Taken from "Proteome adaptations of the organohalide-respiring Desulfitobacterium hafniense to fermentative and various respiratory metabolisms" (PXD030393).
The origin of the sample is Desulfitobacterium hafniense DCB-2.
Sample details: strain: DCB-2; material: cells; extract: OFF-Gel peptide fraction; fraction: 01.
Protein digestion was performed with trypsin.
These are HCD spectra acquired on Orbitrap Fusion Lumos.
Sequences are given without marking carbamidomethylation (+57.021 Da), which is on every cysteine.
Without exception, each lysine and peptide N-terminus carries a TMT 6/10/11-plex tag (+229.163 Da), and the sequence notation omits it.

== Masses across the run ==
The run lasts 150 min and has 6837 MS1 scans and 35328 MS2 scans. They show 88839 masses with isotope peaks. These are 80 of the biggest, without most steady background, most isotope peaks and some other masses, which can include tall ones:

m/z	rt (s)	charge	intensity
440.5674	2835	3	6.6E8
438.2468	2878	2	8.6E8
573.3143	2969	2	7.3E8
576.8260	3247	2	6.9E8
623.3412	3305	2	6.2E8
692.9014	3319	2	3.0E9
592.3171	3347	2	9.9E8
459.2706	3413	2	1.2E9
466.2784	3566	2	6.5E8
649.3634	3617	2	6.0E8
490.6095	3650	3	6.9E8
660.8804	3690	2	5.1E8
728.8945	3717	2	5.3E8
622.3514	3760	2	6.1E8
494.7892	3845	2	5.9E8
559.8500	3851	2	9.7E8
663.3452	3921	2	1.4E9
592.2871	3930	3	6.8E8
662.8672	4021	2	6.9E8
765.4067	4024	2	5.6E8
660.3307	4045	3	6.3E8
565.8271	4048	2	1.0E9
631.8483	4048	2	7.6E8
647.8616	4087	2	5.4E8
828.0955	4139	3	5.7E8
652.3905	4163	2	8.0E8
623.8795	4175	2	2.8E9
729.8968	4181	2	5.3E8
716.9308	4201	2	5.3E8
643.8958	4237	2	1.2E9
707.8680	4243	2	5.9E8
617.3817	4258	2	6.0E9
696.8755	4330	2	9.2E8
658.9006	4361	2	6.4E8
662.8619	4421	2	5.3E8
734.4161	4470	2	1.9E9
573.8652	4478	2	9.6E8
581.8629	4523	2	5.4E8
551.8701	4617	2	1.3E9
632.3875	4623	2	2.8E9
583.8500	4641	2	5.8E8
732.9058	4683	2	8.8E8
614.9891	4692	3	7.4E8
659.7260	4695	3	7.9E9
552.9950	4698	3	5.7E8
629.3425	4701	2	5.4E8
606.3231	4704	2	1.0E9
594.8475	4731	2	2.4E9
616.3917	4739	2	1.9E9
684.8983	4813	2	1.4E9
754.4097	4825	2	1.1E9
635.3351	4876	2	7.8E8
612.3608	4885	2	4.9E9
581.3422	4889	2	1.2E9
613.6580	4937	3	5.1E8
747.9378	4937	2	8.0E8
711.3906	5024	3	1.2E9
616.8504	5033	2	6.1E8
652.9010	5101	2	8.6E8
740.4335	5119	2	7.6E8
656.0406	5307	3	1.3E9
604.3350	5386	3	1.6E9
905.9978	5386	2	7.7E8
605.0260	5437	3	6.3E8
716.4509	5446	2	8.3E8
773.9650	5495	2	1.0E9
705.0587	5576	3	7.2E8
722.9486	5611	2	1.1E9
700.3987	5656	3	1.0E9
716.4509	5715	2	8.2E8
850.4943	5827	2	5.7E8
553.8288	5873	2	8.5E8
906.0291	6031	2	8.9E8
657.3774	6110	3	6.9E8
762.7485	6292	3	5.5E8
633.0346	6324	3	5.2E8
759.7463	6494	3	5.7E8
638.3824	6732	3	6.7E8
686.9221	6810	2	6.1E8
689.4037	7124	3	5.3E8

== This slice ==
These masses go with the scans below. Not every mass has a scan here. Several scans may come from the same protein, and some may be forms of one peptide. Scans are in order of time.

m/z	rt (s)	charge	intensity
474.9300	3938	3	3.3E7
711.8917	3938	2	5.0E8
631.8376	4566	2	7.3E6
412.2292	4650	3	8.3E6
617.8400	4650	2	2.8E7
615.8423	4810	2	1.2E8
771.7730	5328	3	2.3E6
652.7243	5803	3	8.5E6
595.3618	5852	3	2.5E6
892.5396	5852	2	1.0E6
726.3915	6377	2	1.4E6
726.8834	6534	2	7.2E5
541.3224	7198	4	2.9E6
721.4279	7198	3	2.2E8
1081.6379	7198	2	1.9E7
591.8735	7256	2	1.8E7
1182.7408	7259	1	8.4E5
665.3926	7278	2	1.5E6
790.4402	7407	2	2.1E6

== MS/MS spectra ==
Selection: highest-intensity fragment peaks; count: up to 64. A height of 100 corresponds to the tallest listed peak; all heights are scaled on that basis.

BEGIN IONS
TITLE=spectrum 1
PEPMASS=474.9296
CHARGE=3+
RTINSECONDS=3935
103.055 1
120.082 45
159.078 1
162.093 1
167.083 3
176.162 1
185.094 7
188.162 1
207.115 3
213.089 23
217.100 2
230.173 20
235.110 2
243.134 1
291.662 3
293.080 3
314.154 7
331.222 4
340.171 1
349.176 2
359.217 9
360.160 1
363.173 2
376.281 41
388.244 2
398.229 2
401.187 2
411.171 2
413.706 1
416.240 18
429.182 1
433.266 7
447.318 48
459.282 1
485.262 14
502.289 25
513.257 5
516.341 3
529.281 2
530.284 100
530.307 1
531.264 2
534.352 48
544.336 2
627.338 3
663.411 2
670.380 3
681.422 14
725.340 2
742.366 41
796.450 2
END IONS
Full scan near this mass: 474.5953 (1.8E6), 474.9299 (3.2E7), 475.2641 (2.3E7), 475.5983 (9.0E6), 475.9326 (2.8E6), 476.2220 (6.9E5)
Sequences that fit:
#1 EGNPDFSAK | 99%
Ion assignments: y1 = 376.28, y2 = 447.32, y3 = 534.35, y4 = 681.42, y5 = 796.45, b1 = 359.22, b2 = 416.24, b3 = 530.28, b4 = 627.34, b5 = 742.37, y3-H2O = 516.34, y4-H2O = 663.41, b2-H2O = 398.23, b3-NH3 = 513.26, b5-NH3 = 725.34, a1 = 331.22, a2 = 388.24, a3 = 502.29, internal-SA = 159.08, internal-PD-CO = 185.09, internal-FS-CO = 207.12, internal-PD = 213.09, internal-FS-H2O = 217.10, internal-FS = 235.11, internal-PDF = 360.16, Imm-F = 120.08, whole tag = 230.17

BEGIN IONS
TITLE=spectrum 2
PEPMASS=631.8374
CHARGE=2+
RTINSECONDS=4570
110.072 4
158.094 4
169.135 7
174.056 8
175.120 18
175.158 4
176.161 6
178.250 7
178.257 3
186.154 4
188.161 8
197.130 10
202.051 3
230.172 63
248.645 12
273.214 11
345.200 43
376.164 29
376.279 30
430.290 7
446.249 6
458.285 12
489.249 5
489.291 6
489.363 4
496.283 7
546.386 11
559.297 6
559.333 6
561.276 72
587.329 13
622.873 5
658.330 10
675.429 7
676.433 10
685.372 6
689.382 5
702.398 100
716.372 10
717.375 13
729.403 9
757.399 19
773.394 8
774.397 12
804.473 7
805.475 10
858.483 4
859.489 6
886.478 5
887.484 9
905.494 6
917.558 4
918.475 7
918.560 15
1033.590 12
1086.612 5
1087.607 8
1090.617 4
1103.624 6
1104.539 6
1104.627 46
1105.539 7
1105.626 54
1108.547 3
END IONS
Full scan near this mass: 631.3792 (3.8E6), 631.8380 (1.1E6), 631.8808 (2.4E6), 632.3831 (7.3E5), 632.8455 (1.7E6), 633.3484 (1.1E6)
Sequences that fit:
#1 DTDPVIW[Dioxidation]R | 90%
Ion assignments: y1 = 175.12, y5 = 702.40, y7 = 918.48, b1 = 345.20, b2 = 446.25, b3 = 561.28, b4 = 658.33, b5 = 757.40, y1-NH3 = 158.09, y2-NH3 = 376.16, y3-NH3 = 489.25, y5-NH3 = 685.37, a5 = 729.40, whole tag = 230.17

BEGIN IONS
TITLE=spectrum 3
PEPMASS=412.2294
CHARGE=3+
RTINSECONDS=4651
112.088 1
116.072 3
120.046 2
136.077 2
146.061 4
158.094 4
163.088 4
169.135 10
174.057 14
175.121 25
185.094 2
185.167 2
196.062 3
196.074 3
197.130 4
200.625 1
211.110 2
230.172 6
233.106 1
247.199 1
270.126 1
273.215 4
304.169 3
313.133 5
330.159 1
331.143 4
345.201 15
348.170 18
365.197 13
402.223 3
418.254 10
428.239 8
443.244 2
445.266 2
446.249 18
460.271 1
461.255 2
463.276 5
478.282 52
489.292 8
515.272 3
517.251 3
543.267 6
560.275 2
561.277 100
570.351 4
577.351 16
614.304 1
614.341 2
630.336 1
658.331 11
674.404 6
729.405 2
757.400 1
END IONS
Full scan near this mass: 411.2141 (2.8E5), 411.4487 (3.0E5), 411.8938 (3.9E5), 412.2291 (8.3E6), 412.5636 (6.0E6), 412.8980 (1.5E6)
Against scan 2, the neutral mass is about 27.99 Da lighter. Shared peaks include that scan's b1, b2, b3, b4, b5 and y1. Moved by the same mass: scan 2's y5 to 674.40.
Sequences that fit:
#1 DTDPVIW[Trp->Kynurenin]R | 90%
Ion assignments: y1 = 175.12, y2 = 365.20, y3 = 478.28, y4 = 577.35, y5 = 674.40, b1 = 345.20, b2 = 446.25, b3 = 561.28, b4 = 658.33, b5 = 757.40, y1-NH3 = 158.09, y2-NH3 = 348.17, y3-H2O = 460.27, y3-NH3 = 461.26, b2-H2O = 428.24, b3-H2O = 543.27, a2 = 418.25, a4 = 630.34, a5 = 729.41, internal-PV-CO = 169.14, internal-PV = 197.13, internal-IW[Trp->Kynurenin] = 304.17, Imm-R-NH3 = 112.09, whole tag = 230.17

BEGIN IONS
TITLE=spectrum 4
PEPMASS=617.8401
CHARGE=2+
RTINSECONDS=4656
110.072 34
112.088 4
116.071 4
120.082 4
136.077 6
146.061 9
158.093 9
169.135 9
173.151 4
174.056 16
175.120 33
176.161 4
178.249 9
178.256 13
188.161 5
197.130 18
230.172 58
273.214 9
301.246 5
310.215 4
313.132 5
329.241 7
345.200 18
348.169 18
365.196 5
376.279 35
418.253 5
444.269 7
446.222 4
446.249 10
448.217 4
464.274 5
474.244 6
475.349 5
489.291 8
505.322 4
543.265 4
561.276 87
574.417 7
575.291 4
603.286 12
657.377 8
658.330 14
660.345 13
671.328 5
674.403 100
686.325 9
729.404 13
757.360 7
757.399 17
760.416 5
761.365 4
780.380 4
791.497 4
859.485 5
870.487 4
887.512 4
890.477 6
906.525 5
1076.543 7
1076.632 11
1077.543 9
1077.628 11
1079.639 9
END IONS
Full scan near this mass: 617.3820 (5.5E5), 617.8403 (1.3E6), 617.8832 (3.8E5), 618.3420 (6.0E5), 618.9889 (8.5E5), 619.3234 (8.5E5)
Same neutral mass as scan 3, in a different charge state and at about the same time. Recurring here: that scan's b1, b2, b3, b4, b5, y1, y2 and y5.
Sequences that fit:
#1 DTDPVIW[Trp->Kynurenin]R | 90%
Ion assignments: y1 = 175.12, y2 = 365.20, y5 = 674.40, y7 = 890.48, b1 = 345.20, b2 = 446.25, b3 = 561.28, b4 = 658.33, b5 = 757.40, b6 = 870.49, y1-NH3 = 158.09, y2-NH3 = 348.17, y5-NH3 = 657.38, b3-H2O = 543.27, a2 = 418.25, a5 = 729.40, internal-PV-CO = 169.14, internal-PV = 197.13, internal-PVI = 310.22, Imm-R-NH3 = 112.09, whole tag = 230.17

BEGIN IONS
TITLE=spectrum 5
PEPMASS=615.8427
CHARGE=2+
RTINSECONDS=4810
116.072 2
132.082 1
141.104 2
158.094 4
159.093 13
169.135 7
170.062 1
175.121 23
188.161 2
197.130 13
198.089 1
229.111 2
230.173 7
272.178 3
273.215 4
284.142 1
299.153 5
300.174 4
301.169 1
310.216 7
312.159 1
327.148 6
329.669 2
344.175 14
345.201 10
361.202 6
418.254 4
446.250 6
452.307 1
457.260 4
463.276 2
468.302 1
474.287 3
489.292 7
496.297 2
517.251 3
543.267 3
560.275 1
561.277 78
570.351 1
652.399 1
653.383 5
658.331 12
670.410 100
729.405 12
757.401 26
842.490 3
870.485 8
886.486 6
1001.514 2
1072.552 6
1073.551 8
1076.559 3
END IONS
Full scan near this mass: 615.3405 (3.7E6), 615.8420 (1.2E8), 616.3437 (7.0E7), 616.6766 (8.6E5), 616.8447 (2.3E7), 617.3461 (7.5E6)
Against scan 4, the neutral mass is about 3.99 Da lighter. Recurring here: scan 4's b1, b2, b3, b4, b5, b6 and y1. Shifted by that mass: that scan's y2 to 361.20, y5 to 670.41, y7 to 886.49.
Sequences that fit:
#1 DTDPVIWR | 99%
Ion assignments: y1 = 175.12, y2 = 361.20, y3 = 474.29, y5 = 670.41, y7 = 886.49, b1 = 345.20, b2 = 446.25, b3 = 561.28, b4 = 658.33, b5 = 757.40, b6 = 870.49, y1-NH3 = 158.09, y2-NH3 = 344.18, y3-NH3 = 457.26, y5-NH3 = 653.38, b3-H2O = 543.27, a2 = 418.25, a5 = 729.41, a6 = 842.49, internal-PV-CO = 169.14, internal-PV = 197.13, internal-IW-CO = 272.18, internal-IW = 300.17, internal-PVI = 310.22, internal-DPV = 312.16, internal-PVIW = 496.30, Imm-W = 159.09, whole tag = 230.17

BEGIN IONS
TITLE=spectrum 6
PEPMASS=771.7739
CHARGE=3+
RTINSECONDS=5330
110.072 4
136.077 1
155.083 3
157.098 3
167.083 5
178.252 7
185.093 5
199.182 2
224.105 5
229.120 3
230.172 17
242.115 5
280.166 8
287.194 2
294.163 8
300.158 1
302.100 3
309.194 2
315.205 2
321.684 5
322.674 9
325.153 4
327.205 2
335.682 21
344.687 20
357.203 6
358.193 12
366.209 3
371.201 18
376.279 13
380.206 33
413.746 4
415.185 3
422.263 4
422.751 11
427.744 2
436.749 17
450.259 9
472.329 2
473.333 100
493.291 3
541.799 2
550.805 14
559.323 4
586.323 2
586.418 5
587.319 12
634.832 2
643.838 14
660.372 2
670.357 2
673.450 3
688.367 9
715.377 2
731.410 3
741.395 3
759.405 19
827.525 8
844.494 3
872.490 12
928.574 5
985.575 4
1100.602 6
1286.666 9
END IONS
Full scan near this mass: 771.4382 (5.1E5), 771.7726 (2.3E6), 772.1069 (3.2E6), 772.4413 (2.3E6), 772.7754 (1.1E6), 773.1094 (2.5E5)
Sequences that fit:
#1 GYHTAILDADVTGPSIPK | 99%
Ion assignments: y1 = 376.28, y2 = 473.33, y3 = 586.42, y4 = 673.45, y6 = 827.53, y7 = 928.57, b1 = 287.19, b2 = 450.26, b3 = 587.32, b3++ = 294.16, b4 = 688.37, b4++ = 344.69, b5 = 759.41, b5++ = 380.21, b6 = 872.49, b6++ = 436.75, b7 = 985.58, b7++ = 493.29, b8 = 1100.60, b8++ = 550.81, b9++ = 586.32, b10 = 1286.67, b10++ = 643.84, b4-H2O = 670.36, b4-H2O++ = 335.68, b5-H2O = 741.40, b5-H2O++ = 371.20, b6-H2O++ = 427.74, b8-H2O++ = 541.80, b10-H2O++ = 634.83, a2 = 422.26, a3 = 559.32, a4 = 660.37, a5 = 731.41, a6 = 844.49, internal-GP = 155.08, internal-PS-CO = 157.10, internal-PS-H2O = 167.08, internal-PS = 185.09, internal-GPS-H2O = 224.11, internal-LD = 229.12, internal-GPS = 242.12, internal-LDA = 300.16, internal-DAD = 302.10, internal-LDAD = 415.19, Imm-H = 110.07, Imm-Y = 136.08, whole tag = 230.17

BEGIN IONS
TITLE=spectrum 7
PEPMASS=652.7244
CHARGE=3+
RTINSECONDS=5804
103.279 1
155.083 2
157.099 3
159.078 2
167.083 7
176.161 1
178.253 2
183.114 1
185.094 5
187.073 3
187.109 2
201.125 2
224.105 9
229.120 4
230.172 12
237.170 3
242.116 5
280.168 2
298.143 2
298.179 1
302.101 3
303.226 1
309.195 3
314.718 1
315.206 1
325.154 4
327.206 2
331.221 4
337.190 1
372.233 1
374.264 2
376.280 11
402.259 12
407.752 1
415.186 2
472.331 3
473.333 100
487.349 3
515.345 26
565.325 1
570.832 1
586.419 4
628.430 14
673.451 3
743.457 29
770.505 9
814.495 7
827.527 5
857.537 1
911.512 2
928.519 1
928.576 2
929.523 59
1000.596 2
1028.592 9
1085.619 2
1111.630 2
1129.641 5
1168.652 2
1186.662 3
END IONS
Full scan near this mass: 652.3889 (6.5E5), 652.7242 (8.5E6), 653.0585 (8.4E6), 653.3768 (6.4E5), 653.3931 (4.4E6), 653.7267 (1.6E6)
Relative to scan 6, this peptide measures about 357.15 Da lighter. The peaks in common include that scan's y1, y2, y3, y4, y6 and y7. Shifted by that mass: scan 6's b4 to 331.22 (b1 here), b5 to 402.26 (b2 here), b6 to 515.35 (b3 here), b7 to 628.43 (b4 here), b8 to 743.46 (b5 here).
Sequences that fit:
#1 TAILDADVTGPSIPK | 99%
Ion assignments: y1 = 376.28, y2 = 473.33, y2++ = 237.17, y3 = 586.42, y4 = 673.45, y5 = 770.51, y6 = 827.53, y7 = 928.58, b1 = 331.22, b2 = 402.26, b3 = 515.35, b4 = 628.43, b5 = 743.46, b6 = 814.50, b7 = 929.52, b8 = 1028.59, b9 = 1129.64, b10 = 1186.66, b7-H2O = 911.51, b9-H2O = 1111.63, b10-H2O = 1168.65, a1 = 303.23, a2 = 374.26, a3 = 487.35, a8 = 1000.60, internal-GP = 155.08, internal-PS-CO = 157.10, internal-TG = 159.08, internal-PS-H2O = 167.08, internal-VT-H2O = 183.11, internal-PS = 185.09, internal-DA = 187.07, internal-VT = 201.13, internal-GPS-H2O = 224.11, internal-LD = 229.12, internal-GPS = 242.12, internal-PSI-H2O = 280.17, internal-PSI = 298.18, internal-DAD = 302.10, internal-LDAD = 415.19, whole tag = 230.17

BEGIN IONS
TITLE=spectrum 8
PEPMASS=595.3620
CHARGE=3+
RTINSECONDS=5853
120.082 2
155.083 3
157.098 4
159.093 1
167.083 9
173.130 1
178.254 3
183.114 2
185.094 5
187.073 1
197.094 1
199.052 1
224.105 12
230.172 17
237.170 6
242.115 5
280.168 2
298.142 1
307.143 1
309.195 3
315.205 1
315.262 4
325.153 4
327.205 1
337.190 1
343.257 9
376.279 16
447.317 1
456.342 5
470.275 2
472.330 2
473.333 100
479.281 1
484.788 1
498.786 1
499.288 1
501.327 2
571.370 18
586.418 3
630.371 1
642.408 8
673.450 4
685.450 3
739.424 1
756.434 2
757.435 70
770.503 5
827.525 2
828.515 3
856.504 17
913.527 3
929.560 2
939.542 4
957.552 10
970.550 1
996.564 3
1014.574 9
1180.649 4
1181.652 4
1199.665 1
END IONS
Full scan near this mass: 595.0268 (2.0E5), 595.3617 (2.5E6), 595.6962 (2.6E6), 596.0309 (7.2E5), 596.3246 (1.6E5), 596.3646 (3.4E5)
Against scan 7, the neutral mass is about 172.09 Da lighter. Shared peaks include that scan's y1, y2, y2++, y3, y4, y5 and y6. Moved by the same mass: scan 7's b3 to 343.26 (b1 here), b4 to 456.34 (b2 here), b5 to 571.37 (b3 here), b6 to 642.41 (b4 here), b7 to 757.44 (b5 here).
Sequences that fit:
#1 ILDADVTGPSIPK | 99%
Ion assignments: y1 = 376.28, y2 = 473.33, y2++ = 237.17, y3 = 586.42, y4 = 673.45, y5 = 770.50, y6 = 827.53, b1 = 343.26, b2 = 456.34, b3 = 571.37, b4 = 642.41, b5 = 757.44, b6 = 856.50, b7 = 957.55, b8 = 1014.57, b5-H2O = 739.42, b7-H2O = 939.54, b8-H2O = 996.56, b10-H2O = 1180.65, a1 = 315.26, a6 = 828.52, a7 = 929.56, internal-GP = 155.08, internal-PS-CO = 157.10, internal-PS-H2O = 167.08, internal-PS = 185.09, internal-DA = 187.07, internal-GPS-H2O = 224.11, internal-GPS = 242.12, whole tag = 230.17, b10-H2O 13C = 1181.65

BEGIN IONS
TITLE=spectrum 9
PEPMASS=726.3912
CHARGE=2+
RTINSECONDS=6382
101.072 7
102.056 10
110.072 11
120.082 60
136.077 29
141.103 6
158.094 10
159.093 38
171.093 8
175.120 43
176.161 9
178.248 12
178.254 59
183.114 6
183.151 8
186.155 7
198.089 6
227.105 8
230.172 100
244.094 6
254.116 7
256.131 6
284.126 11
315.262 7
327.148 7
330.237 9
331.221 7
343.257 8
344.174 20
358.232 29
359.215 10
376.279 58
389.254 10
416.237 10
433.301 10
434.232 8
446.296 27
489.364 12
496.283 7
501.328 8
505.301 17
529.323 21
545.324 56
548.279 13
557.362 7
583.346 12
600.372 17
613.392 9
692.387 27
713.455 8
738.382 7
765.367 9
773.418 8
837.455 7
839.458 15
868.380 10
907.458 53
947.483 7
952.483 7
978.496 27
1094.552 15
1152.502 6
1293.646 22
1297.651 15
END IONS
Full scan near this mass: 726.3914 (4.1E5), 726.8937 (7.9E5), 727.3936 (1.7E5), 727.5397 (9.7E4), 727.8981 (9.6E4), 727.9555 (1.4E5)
Sequences that fit:
#1 QFWTDAIWR | 99%
Ion assignments: y1 = 175.12, y4 = 545.32, y7 = 947.48, y8 = 1094.55, b1 = 358.23, b2 = 505.30, b5 = 907.46, b6 = 978.50, y1-NH3 = 158.09, y2-NH3 = 344.17, a1 = 330.24, Imm-Q = 101.07, Imm-F = 120.08, Imm-W = 159.09, whole tag = 230.17

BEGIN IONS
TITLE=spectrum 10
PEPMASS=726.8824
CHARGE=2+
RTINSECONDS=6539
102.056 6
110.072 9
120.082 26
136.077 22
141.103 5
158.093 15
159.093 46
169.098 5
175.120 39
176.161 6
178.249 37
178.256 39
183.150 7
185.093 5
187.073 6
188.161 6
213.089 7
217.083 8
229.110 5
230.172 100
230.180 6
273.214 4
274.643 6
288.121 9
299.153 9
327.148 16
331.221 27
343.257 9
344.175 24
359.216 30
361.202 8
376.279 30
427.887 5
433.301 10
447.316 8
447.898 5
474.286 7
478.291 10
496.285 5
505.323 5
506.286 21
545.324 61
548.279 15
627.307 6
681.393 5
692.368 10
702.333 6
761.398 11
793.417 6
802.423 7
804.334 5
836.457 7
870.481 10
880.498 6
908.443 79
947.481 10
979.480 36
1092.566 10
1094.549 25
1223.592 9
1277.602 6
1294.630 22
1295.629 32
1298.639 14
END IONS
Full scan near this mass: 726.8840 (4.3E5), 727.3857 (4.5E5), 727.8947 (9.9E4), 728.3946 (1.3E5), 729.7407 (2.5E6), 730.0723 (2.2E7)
Compared with scan 9, this peptide measures about 0.98 Da heavier. Recurring here: that scan's y1, y4, y7 and y8. Shifted by that mass: scan 9's b1 to 359.22, b2 to 506.29, b5 to 908.44, b6 to 979.48.
Sequences that fit:
#1 Q[Deamidated]FWTDAIWR | 99%
Ion assignments: y1 = 175.12, y2 = 361.20, y3 = 474.29, y4 = 545.32, y6 = 761.40, y7 = 947.48, y8 = 1094.55, b1 = 359.22, b2 = 506.29, b3 = 692.37, b4 = 793.42, b5 = 908.44, b6 = 979.48, b7 = 1092.57, y1-NH3 = 158.09, y2-NH3 = 344.18, a1 = 331.22, a2 = 478.29, internal-DA = 187.07, internal-TD = 217.08, internal-TDA = 288.12, Imm-F = 120.08, Imm-W = 159.09, whole tag = 230.17

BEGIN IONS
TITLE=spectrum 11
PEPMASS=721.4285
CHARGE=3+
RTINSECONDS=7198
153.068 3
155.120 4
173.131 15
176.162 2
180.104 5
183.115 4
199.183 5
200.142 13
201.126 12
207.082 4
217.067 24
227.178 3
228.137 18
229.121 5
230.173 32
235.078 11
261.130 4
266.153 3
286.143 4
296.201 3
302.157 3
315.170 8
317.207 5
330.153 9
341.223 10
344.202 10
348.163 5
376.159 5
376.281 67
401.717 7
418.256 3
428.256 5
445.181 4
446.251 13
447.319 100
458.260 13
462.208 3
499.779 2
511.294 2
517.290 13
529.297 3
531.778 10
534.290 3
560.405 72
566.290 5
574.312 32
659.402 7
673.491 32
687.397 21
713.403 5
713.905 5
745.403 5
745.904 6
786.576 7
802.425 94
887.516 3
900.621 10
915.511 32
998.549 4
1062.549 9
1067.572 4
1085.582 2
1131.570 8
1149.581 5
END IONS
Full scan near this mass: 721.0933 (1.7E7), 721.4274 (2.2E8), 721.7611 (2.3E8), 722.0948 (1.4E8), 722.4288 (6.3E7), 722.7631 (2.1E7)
Sequences that fit:
#1 SEAGIDIM[Oxidation]SINLLLAK | 99%
Ion assignments: y1 = 376.28, y2 = 447.32, y3 = 560.41, y4 = 673.49, y5 = 786.58, y6 = 900.62, b1 = 317.21, b2 = 446.25, b3 = 517.29, b4 = 574.31, b5 = 687.40, b6 = 802.43, b7 = 915.51, b8 = 1062.55, b9 = 1149.58, b8-CH4SO = 998.55, b9-CH4SO = 1085.58, b9-H2O = 1131.57, a2 = 418.26, a5 = 659.40, a7 = 887.52, internal-SI-CO = 173.13, internal-SI-H2O = 183.12, internal-LL-CO = 199.18, internal-IN-CO = 200.14, internal-SI = 201.13, internal-M[Oxidation]S-CO = 207.08, internal-M[Oxidation]S-H2O = 217.07, internal-LL = 227.18, internal-IN = 228.14, internal-ID = 229.12, internal-M[Oxidation]S = 235.08, internal-IM[Oxidation] = 261.13, internal-GID = 286.14, internal-SIN = 315.17, internal-IM[Oxidation]S-H2O = 330.15, internal-INL = 341.22, internal-IM[Oxidation]S = 348.16, internal-DIM[Oxidation] = 376.16, internal-SINL = 428.26, internal-M[Oxidation]SIN = 462.21, whole tag = 230.17

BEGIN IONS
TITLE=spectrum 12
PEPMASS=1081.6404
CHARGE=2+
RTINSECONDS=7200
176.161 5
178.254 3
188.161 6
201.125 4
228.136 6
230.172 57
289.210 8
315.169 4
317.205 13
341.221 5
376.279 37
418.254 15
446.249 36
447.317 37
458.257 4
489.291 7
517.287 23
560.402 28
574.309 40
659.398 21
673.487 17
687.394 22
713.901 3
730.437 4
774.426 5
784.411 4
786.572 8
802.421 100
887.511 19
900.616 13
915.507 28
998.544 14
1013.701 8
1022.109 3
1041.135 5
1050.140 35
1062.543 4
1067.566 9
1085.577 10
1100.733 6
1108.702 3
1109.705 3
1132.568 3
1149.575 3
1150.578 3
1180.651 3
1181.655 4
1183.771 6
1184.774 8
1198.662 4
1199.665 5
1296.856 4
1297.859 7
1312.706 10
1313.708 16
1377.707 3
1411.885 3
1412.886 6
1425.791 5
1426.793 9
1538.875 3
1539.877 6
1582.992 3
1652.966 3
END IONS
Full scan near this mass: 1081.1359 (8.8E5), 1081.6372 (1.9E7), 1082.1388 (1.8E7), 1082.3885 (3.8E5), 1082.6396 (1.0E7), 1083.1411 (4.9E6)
Same neutral mass as scan 11, at another charge and at about the same time. Recurring here: that scan's b8, b9, y1, y2, y3, y4, y5 and y6.
Sequences that fit:
#1 SEAGIDIM[Oxidation]SINLLLAK | 99%
Ion assignments: y1 = 376.28, y2 = 447.32, y3 = 560.40, y4 = 673.49, y5 = 786.57, y6 = 900.62, y7 = 1013.70, y8 = 1100.73, b1 = 317.21, b2 = 446.25, b3 = 517.29, b4 = 574.31, b5 = 687.39, b6 = 802.42, b7 = 915.51, b8 = 1062.54, b9 = 1149.58, y9-CH4SO = 1183.77, y10-CH4SO = 1296.86, y11-CH4SO = 1411.89, b6-H2O = 784.41, b8-CH4SO = 998.54, b9-CH4SO = 1085.58, b10-CH4SO = 1198.66, b11-CH4SO = 1312.71, b12-CH4SO = 1425.79, b13-CH4SO = 1538.88, a1 = 289.21, a2 = 418.25, a3 = 489.29, a5 = 659.40, a6 = 774.43, a7 = 887.51, internal-SI = 201.13, internal-IN = 228.14, internal-SIN = 315.17, internal-INL = 341.22, whole tag = 230.17, b9 13C = 1150.58, y9-CH4SO 13C = 1184.77, b10-CH4SO 13C = 1199.67, b11-CH4SO 13C = 1313.71, b12-CH4SO 13C = 1426.79

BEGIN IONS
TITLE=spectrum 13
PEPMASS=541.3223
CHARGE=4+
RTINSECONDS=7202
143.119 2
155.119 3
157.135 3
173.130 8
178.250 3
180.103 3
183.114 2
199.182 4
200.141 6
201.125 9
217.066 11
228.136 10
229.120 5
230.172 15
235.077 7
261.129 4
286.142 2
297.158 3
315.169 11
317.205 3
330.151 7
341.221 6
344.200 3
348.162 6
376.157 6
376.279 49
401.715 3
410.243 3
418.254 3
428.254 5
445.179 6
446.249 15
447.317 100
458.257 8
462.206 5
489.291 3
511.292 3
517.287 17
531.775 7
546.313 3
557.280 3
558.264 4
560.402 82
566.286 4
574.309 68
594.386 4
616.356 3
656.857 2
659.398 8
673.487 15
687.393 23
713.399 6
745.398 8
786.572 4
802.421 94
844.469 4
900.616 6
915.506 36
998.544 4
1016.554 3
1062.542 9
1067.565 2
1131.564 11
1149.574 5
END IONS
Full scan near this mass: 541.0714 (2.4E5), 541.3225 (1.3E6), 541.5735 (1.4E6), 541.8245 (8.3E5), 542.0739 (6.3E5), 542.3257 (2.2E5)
Same neutral mass as scan 11, in a different charge state and at about the same time. The peaks in common include scan 11's b8, b9, y1, y2, y3, y4, y5 and y6.
Sequences that fit:
#1 SEAGIDIM[Oxidation]SINLLLAK | 99%
Ion assignments: y1 = 376.28, y2 = 447.32, y3 = 560.40, y4 = 673.49, y5 = 786.57, y6 = 900.62, b1 = 317.21, b2 = 446.25, b3 = 517.29, b4 = 574.31, b5 = 687.39, b6 = 802.42, b7 = 915.51, b8 = 1062.54, b9 = 1149.57, b8-CH4SO = 998.54, b9-H2O = 1131.56, a2 = 418.25, a3 = 489.29, a4 = 546.31, a5 = 659.40, internal-SI-CO = 173.13, internal-SI-H2O = 183.11, internal-IN-CO = 200.14, internal-SI = 201.13, internal-M[Oxidation]S-H2O = 217.07, internal-IN = 228.14, internal-ID = 229.12, internal-M[Oxidation]S = 235.08, internal-IM[Oxidation] = 261.13, internal-GID = 286.14, internal-SIN-H2O = 297.16, internal-SIN = 315.17, internal-IM[Oxidation]S-H2O = 330.15, internal-INL = 341.22, internal-IM[Oxidation]S = 348.16, internal-DIM[Oxidation] = 376.16, internal-SINL = 428.25, internal-M[Oxidation]SIN = 462.21, whole tag = 230.17

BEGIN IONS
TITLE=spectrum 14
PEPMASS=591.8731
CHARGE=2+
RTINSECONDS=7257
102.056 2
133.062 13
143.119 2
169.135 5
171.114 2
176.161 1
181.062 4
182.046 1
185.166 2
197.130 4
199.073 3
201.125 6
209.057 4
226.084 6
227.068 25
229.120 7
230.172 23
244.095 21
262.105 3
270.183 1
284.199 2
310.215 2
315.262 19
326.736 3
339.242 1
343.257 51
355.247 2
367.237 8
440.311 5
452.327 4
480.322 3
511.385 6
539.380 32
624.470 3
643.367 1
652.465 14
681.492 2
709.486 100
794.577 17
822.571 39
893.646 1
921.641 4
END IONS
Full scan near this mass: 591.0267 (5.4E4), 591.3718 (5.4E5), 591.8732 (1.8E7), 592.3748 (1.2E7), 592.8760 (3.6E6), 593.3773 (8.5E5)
Sequences that fit:
#1 IPVLGLVEN | 99%
Ion assignments: y1 = 133.06, y2 = 262.11, b1 = 343.26, b2 = 440.31, b3 = 539.38, b4 = 652.47, b5 = 709.49, b6 = 822.57, b7 = 921.64, y2-H2O = 244.10, a1 = 315.26, a3 = 511.39, a4 = 624.47, a5 = 681.49, a6 = 794.58, a7 = 893.65, internal-LG-CO = 143.12, internal-PV-CO = 169.14, internal-LG = 171.11, internal-PV = 197.13, internal-VE-CO = 201.13, internal-VE = 229.12, internal-VLG = 270.18, internal-LGL = 284.20, internal-PVL = 310.22, internal-PVLG = 367.24, internal-PVLGL = 480.32, Imm-E = 102.06, whole tag = 230.17

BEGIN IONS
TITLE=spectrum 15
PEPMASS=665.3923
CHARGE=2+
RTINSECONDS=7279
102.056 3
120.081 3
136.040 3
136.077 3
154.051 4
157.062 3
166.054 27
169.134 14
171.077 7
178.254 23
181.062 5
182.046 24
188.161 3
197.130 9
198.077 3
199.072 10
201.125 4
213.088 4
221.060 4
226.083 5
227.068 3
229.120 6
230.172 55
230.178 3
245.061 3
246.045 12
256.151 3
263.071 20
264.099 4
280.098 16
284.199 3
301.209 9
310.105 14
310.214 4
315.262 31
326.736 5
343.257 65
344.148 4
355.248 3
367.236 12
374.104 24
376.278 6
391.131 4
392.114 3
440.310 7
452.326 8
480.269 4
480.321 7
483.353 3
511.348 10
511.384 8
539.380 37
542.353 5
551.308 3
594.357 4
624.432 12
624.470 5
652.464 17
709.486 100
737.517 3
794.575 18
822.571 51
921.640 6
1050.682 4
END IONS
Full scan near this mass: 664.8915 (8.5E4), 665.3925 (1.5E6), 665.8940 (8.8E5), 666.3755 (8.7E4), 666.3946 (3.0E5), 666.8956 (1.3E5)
Compared with scan 14, this peptide measures about 147.04 Da heavier. The peaks in common include that scan's b1, b2, b3, b4, b5, b6 and b7. Moved by the same mass: that scan's y1 to 280.10 (y2 here).
Sequences that fit:
#1 IPVLGLVENM[Oxidation] | 99%
Ion assignments: y1 = 166.05, y2 = 280.10, b1 = 343.26, b2 = 440.31, b3 = 539.38, b4 = 652.46, b5 = 709.49, b6 = 822.57, b7 = 921.64, b8 = 1050.68, y2-NH3 = 263.07, y3-H2O = 391.13, y3-NH3 = 392.11, a1 = 315.26, a3 = 511.38, a4 = 624.47, a6 = 794.58, internal-PV-CO = 169.13, internal-PV = 197.13, internal-VE-CO = 201.13, internal-VE = 229.12, internal-LGL = 284.20, internal-PVL = 310.21, internal-PVLG = 367.24, internal-PVLGL = 480.32, Imm-E = 102.06, whole tag = 230.17

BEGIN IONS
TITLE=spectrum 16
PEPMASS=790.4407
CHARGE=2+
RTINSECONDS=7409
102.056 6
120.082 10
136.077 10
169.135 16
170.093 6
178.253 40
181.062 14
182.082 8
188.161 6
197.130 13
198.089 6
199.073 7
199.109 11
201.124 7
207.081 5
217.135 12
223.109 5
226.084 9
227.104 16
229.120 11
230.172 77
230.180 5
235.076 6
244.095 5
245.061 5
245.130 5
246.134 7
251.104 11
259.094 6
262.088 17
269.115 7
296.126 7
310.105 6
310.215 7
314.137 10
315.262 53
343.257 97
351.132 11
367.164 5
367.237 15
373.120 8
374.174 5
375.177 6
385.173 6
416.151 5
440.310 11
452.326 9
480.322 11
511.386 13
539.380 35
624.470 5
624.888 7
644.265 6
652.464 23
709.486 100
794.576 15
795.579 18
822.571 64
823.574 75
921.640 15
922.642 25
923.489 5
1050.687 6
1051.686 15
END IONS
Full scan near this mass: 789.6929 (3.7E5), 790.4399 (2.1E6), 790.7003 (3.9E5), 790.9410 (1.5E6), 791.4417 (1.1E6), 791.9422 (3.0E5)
Against scan 15, this peptide measures about 250.10 Da heavier. Recurring here: that scan's b1, b2, b3, b4, b5, b6, b7 and b8. Moved by the same mass: scan 15's y1 to 416.15 (y3 here).
Sequences that fit:
#1 IPVLGLVENM[Oxidation]SY | 99%
Ion assignments: y1 = 182.08, y2 = 269.12, y3 = 416.15, b1 = 343.26, b2 = 440.31, b3 = 539.38, b4 = 652.46, b5 = 709.49, b6 = 822.57, b7 = 921.64, b8 = 1050.69, y2-H2O = 251.10, a1 = 315.26, a3 = 511.39, a4 = 624.47, a6 = 794.58, internal-PV-CO = 169.14, internal-PV = 197.13, internal-VE-CO = 201.12, internal-M[Oxidation]S-CO = 207.08, internal-EN-H2O = 226.08, internal-VE = 229.12, internal-M[Oxidation]S = 235.08, internal-EN = 244.10, internal-NM[Oxidation] = 262.09, internal-PVL = 310.22, internal-PVLG = 367.24, internal-PVLGL = 480.32, Imm-E = 102.06, Imm-Y = 136.08, whole tag = 230.17

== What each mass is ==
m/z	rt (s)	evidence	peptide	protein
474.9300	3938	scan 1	EGNPDFSAK	Iron-sulfur cluster carrier protein (B8FRB0)
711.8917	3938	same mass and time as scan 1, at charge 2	EGNPDFSAK	Iron-sulfur cluster carrier protein (B8FRB0)
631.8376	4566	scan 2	DTDPVIW[Dioxidation]R	Iron-sulfur cluster carrier protein (B8FRB0)
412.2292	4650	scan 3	DTDPVIW[Trp->Kynurenin]R	Iron-sulfur cluster carrier protein (B8FRB0)
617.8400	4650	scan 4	DTDPVIW[Trp->Kynurenin]R	Iron-sulfur cluster carrier protein (B8FRB0)
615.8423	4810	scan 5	DTDPVIWR	Iron-sulfur cluster carrier protein (B8FRB0)
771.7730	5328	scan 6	GYHTAILDADVTGPSIPK	Iron-sulfur cluster carrier protein (B8FRB0)
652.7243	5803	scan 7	TAILDADVTGPSIPK	Iron-sulfur cluster carrier protein (B8FRB0)
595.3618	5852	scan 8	ILDADVTGPSIPK	Iron-sulfur cluster carrier protein (B8FRB0)
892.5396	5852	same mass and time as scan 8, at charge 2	ILDADVTGPSIPK	Iron-sulfur cluster carrier protein (B8FRB0)
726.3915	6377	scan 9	QFWTDAIWR	Iron-sulfur cluster carrier protein (B8FRB0)
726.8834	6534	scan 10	Q[Deamidated]FWTDAIWR	Iron-sulfur cluster carrier protein (B8FRB0)
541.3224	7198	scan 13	SEAGIDIM[Oxidation]SINLLLAK	Iron-sulfur cluster carrier protein (B8FRB0)
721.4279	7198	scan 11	SEAGIDIM[Oxidation]SINLLLAK	Iron-sulfur cluster carrier protein (B8FRB0)
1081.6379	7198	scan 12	SEAGIDIM[Oxidation]SINLLLAK	Iron-sulfur cluster carrier protein (B8FRB0)
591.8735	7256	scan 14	IPVLGLVEN	Iron-sulfur cluster carrier protein (B8FRB0)
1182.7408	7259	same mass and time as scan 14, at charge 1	IPVLGLVEN	Iron-sulfur cluster carrier protein (B8FRB0)
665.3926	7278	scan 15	IPVLGLVENM[Oxidation]	Iron-sulfur cluster carrier protein (B8FRB0)
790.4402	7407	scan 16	IPVLGLVENM[Oxidation]SY	Iron-sulfur cluster carrier protein (B8FRB0)

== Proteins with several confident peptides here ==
- Scans 1, 2, 3, 4, 5, 6, 7, 8, 9, 10, 11, 12, 13, 14, 15 and 16: 10 peptides of Iron-sulfur cluster carrier protein (Dhaf_1985, B8FRB0). These scans cover residues 21-29, 66-83, 103-126, 136-144 and 199-210 of its 282 residues.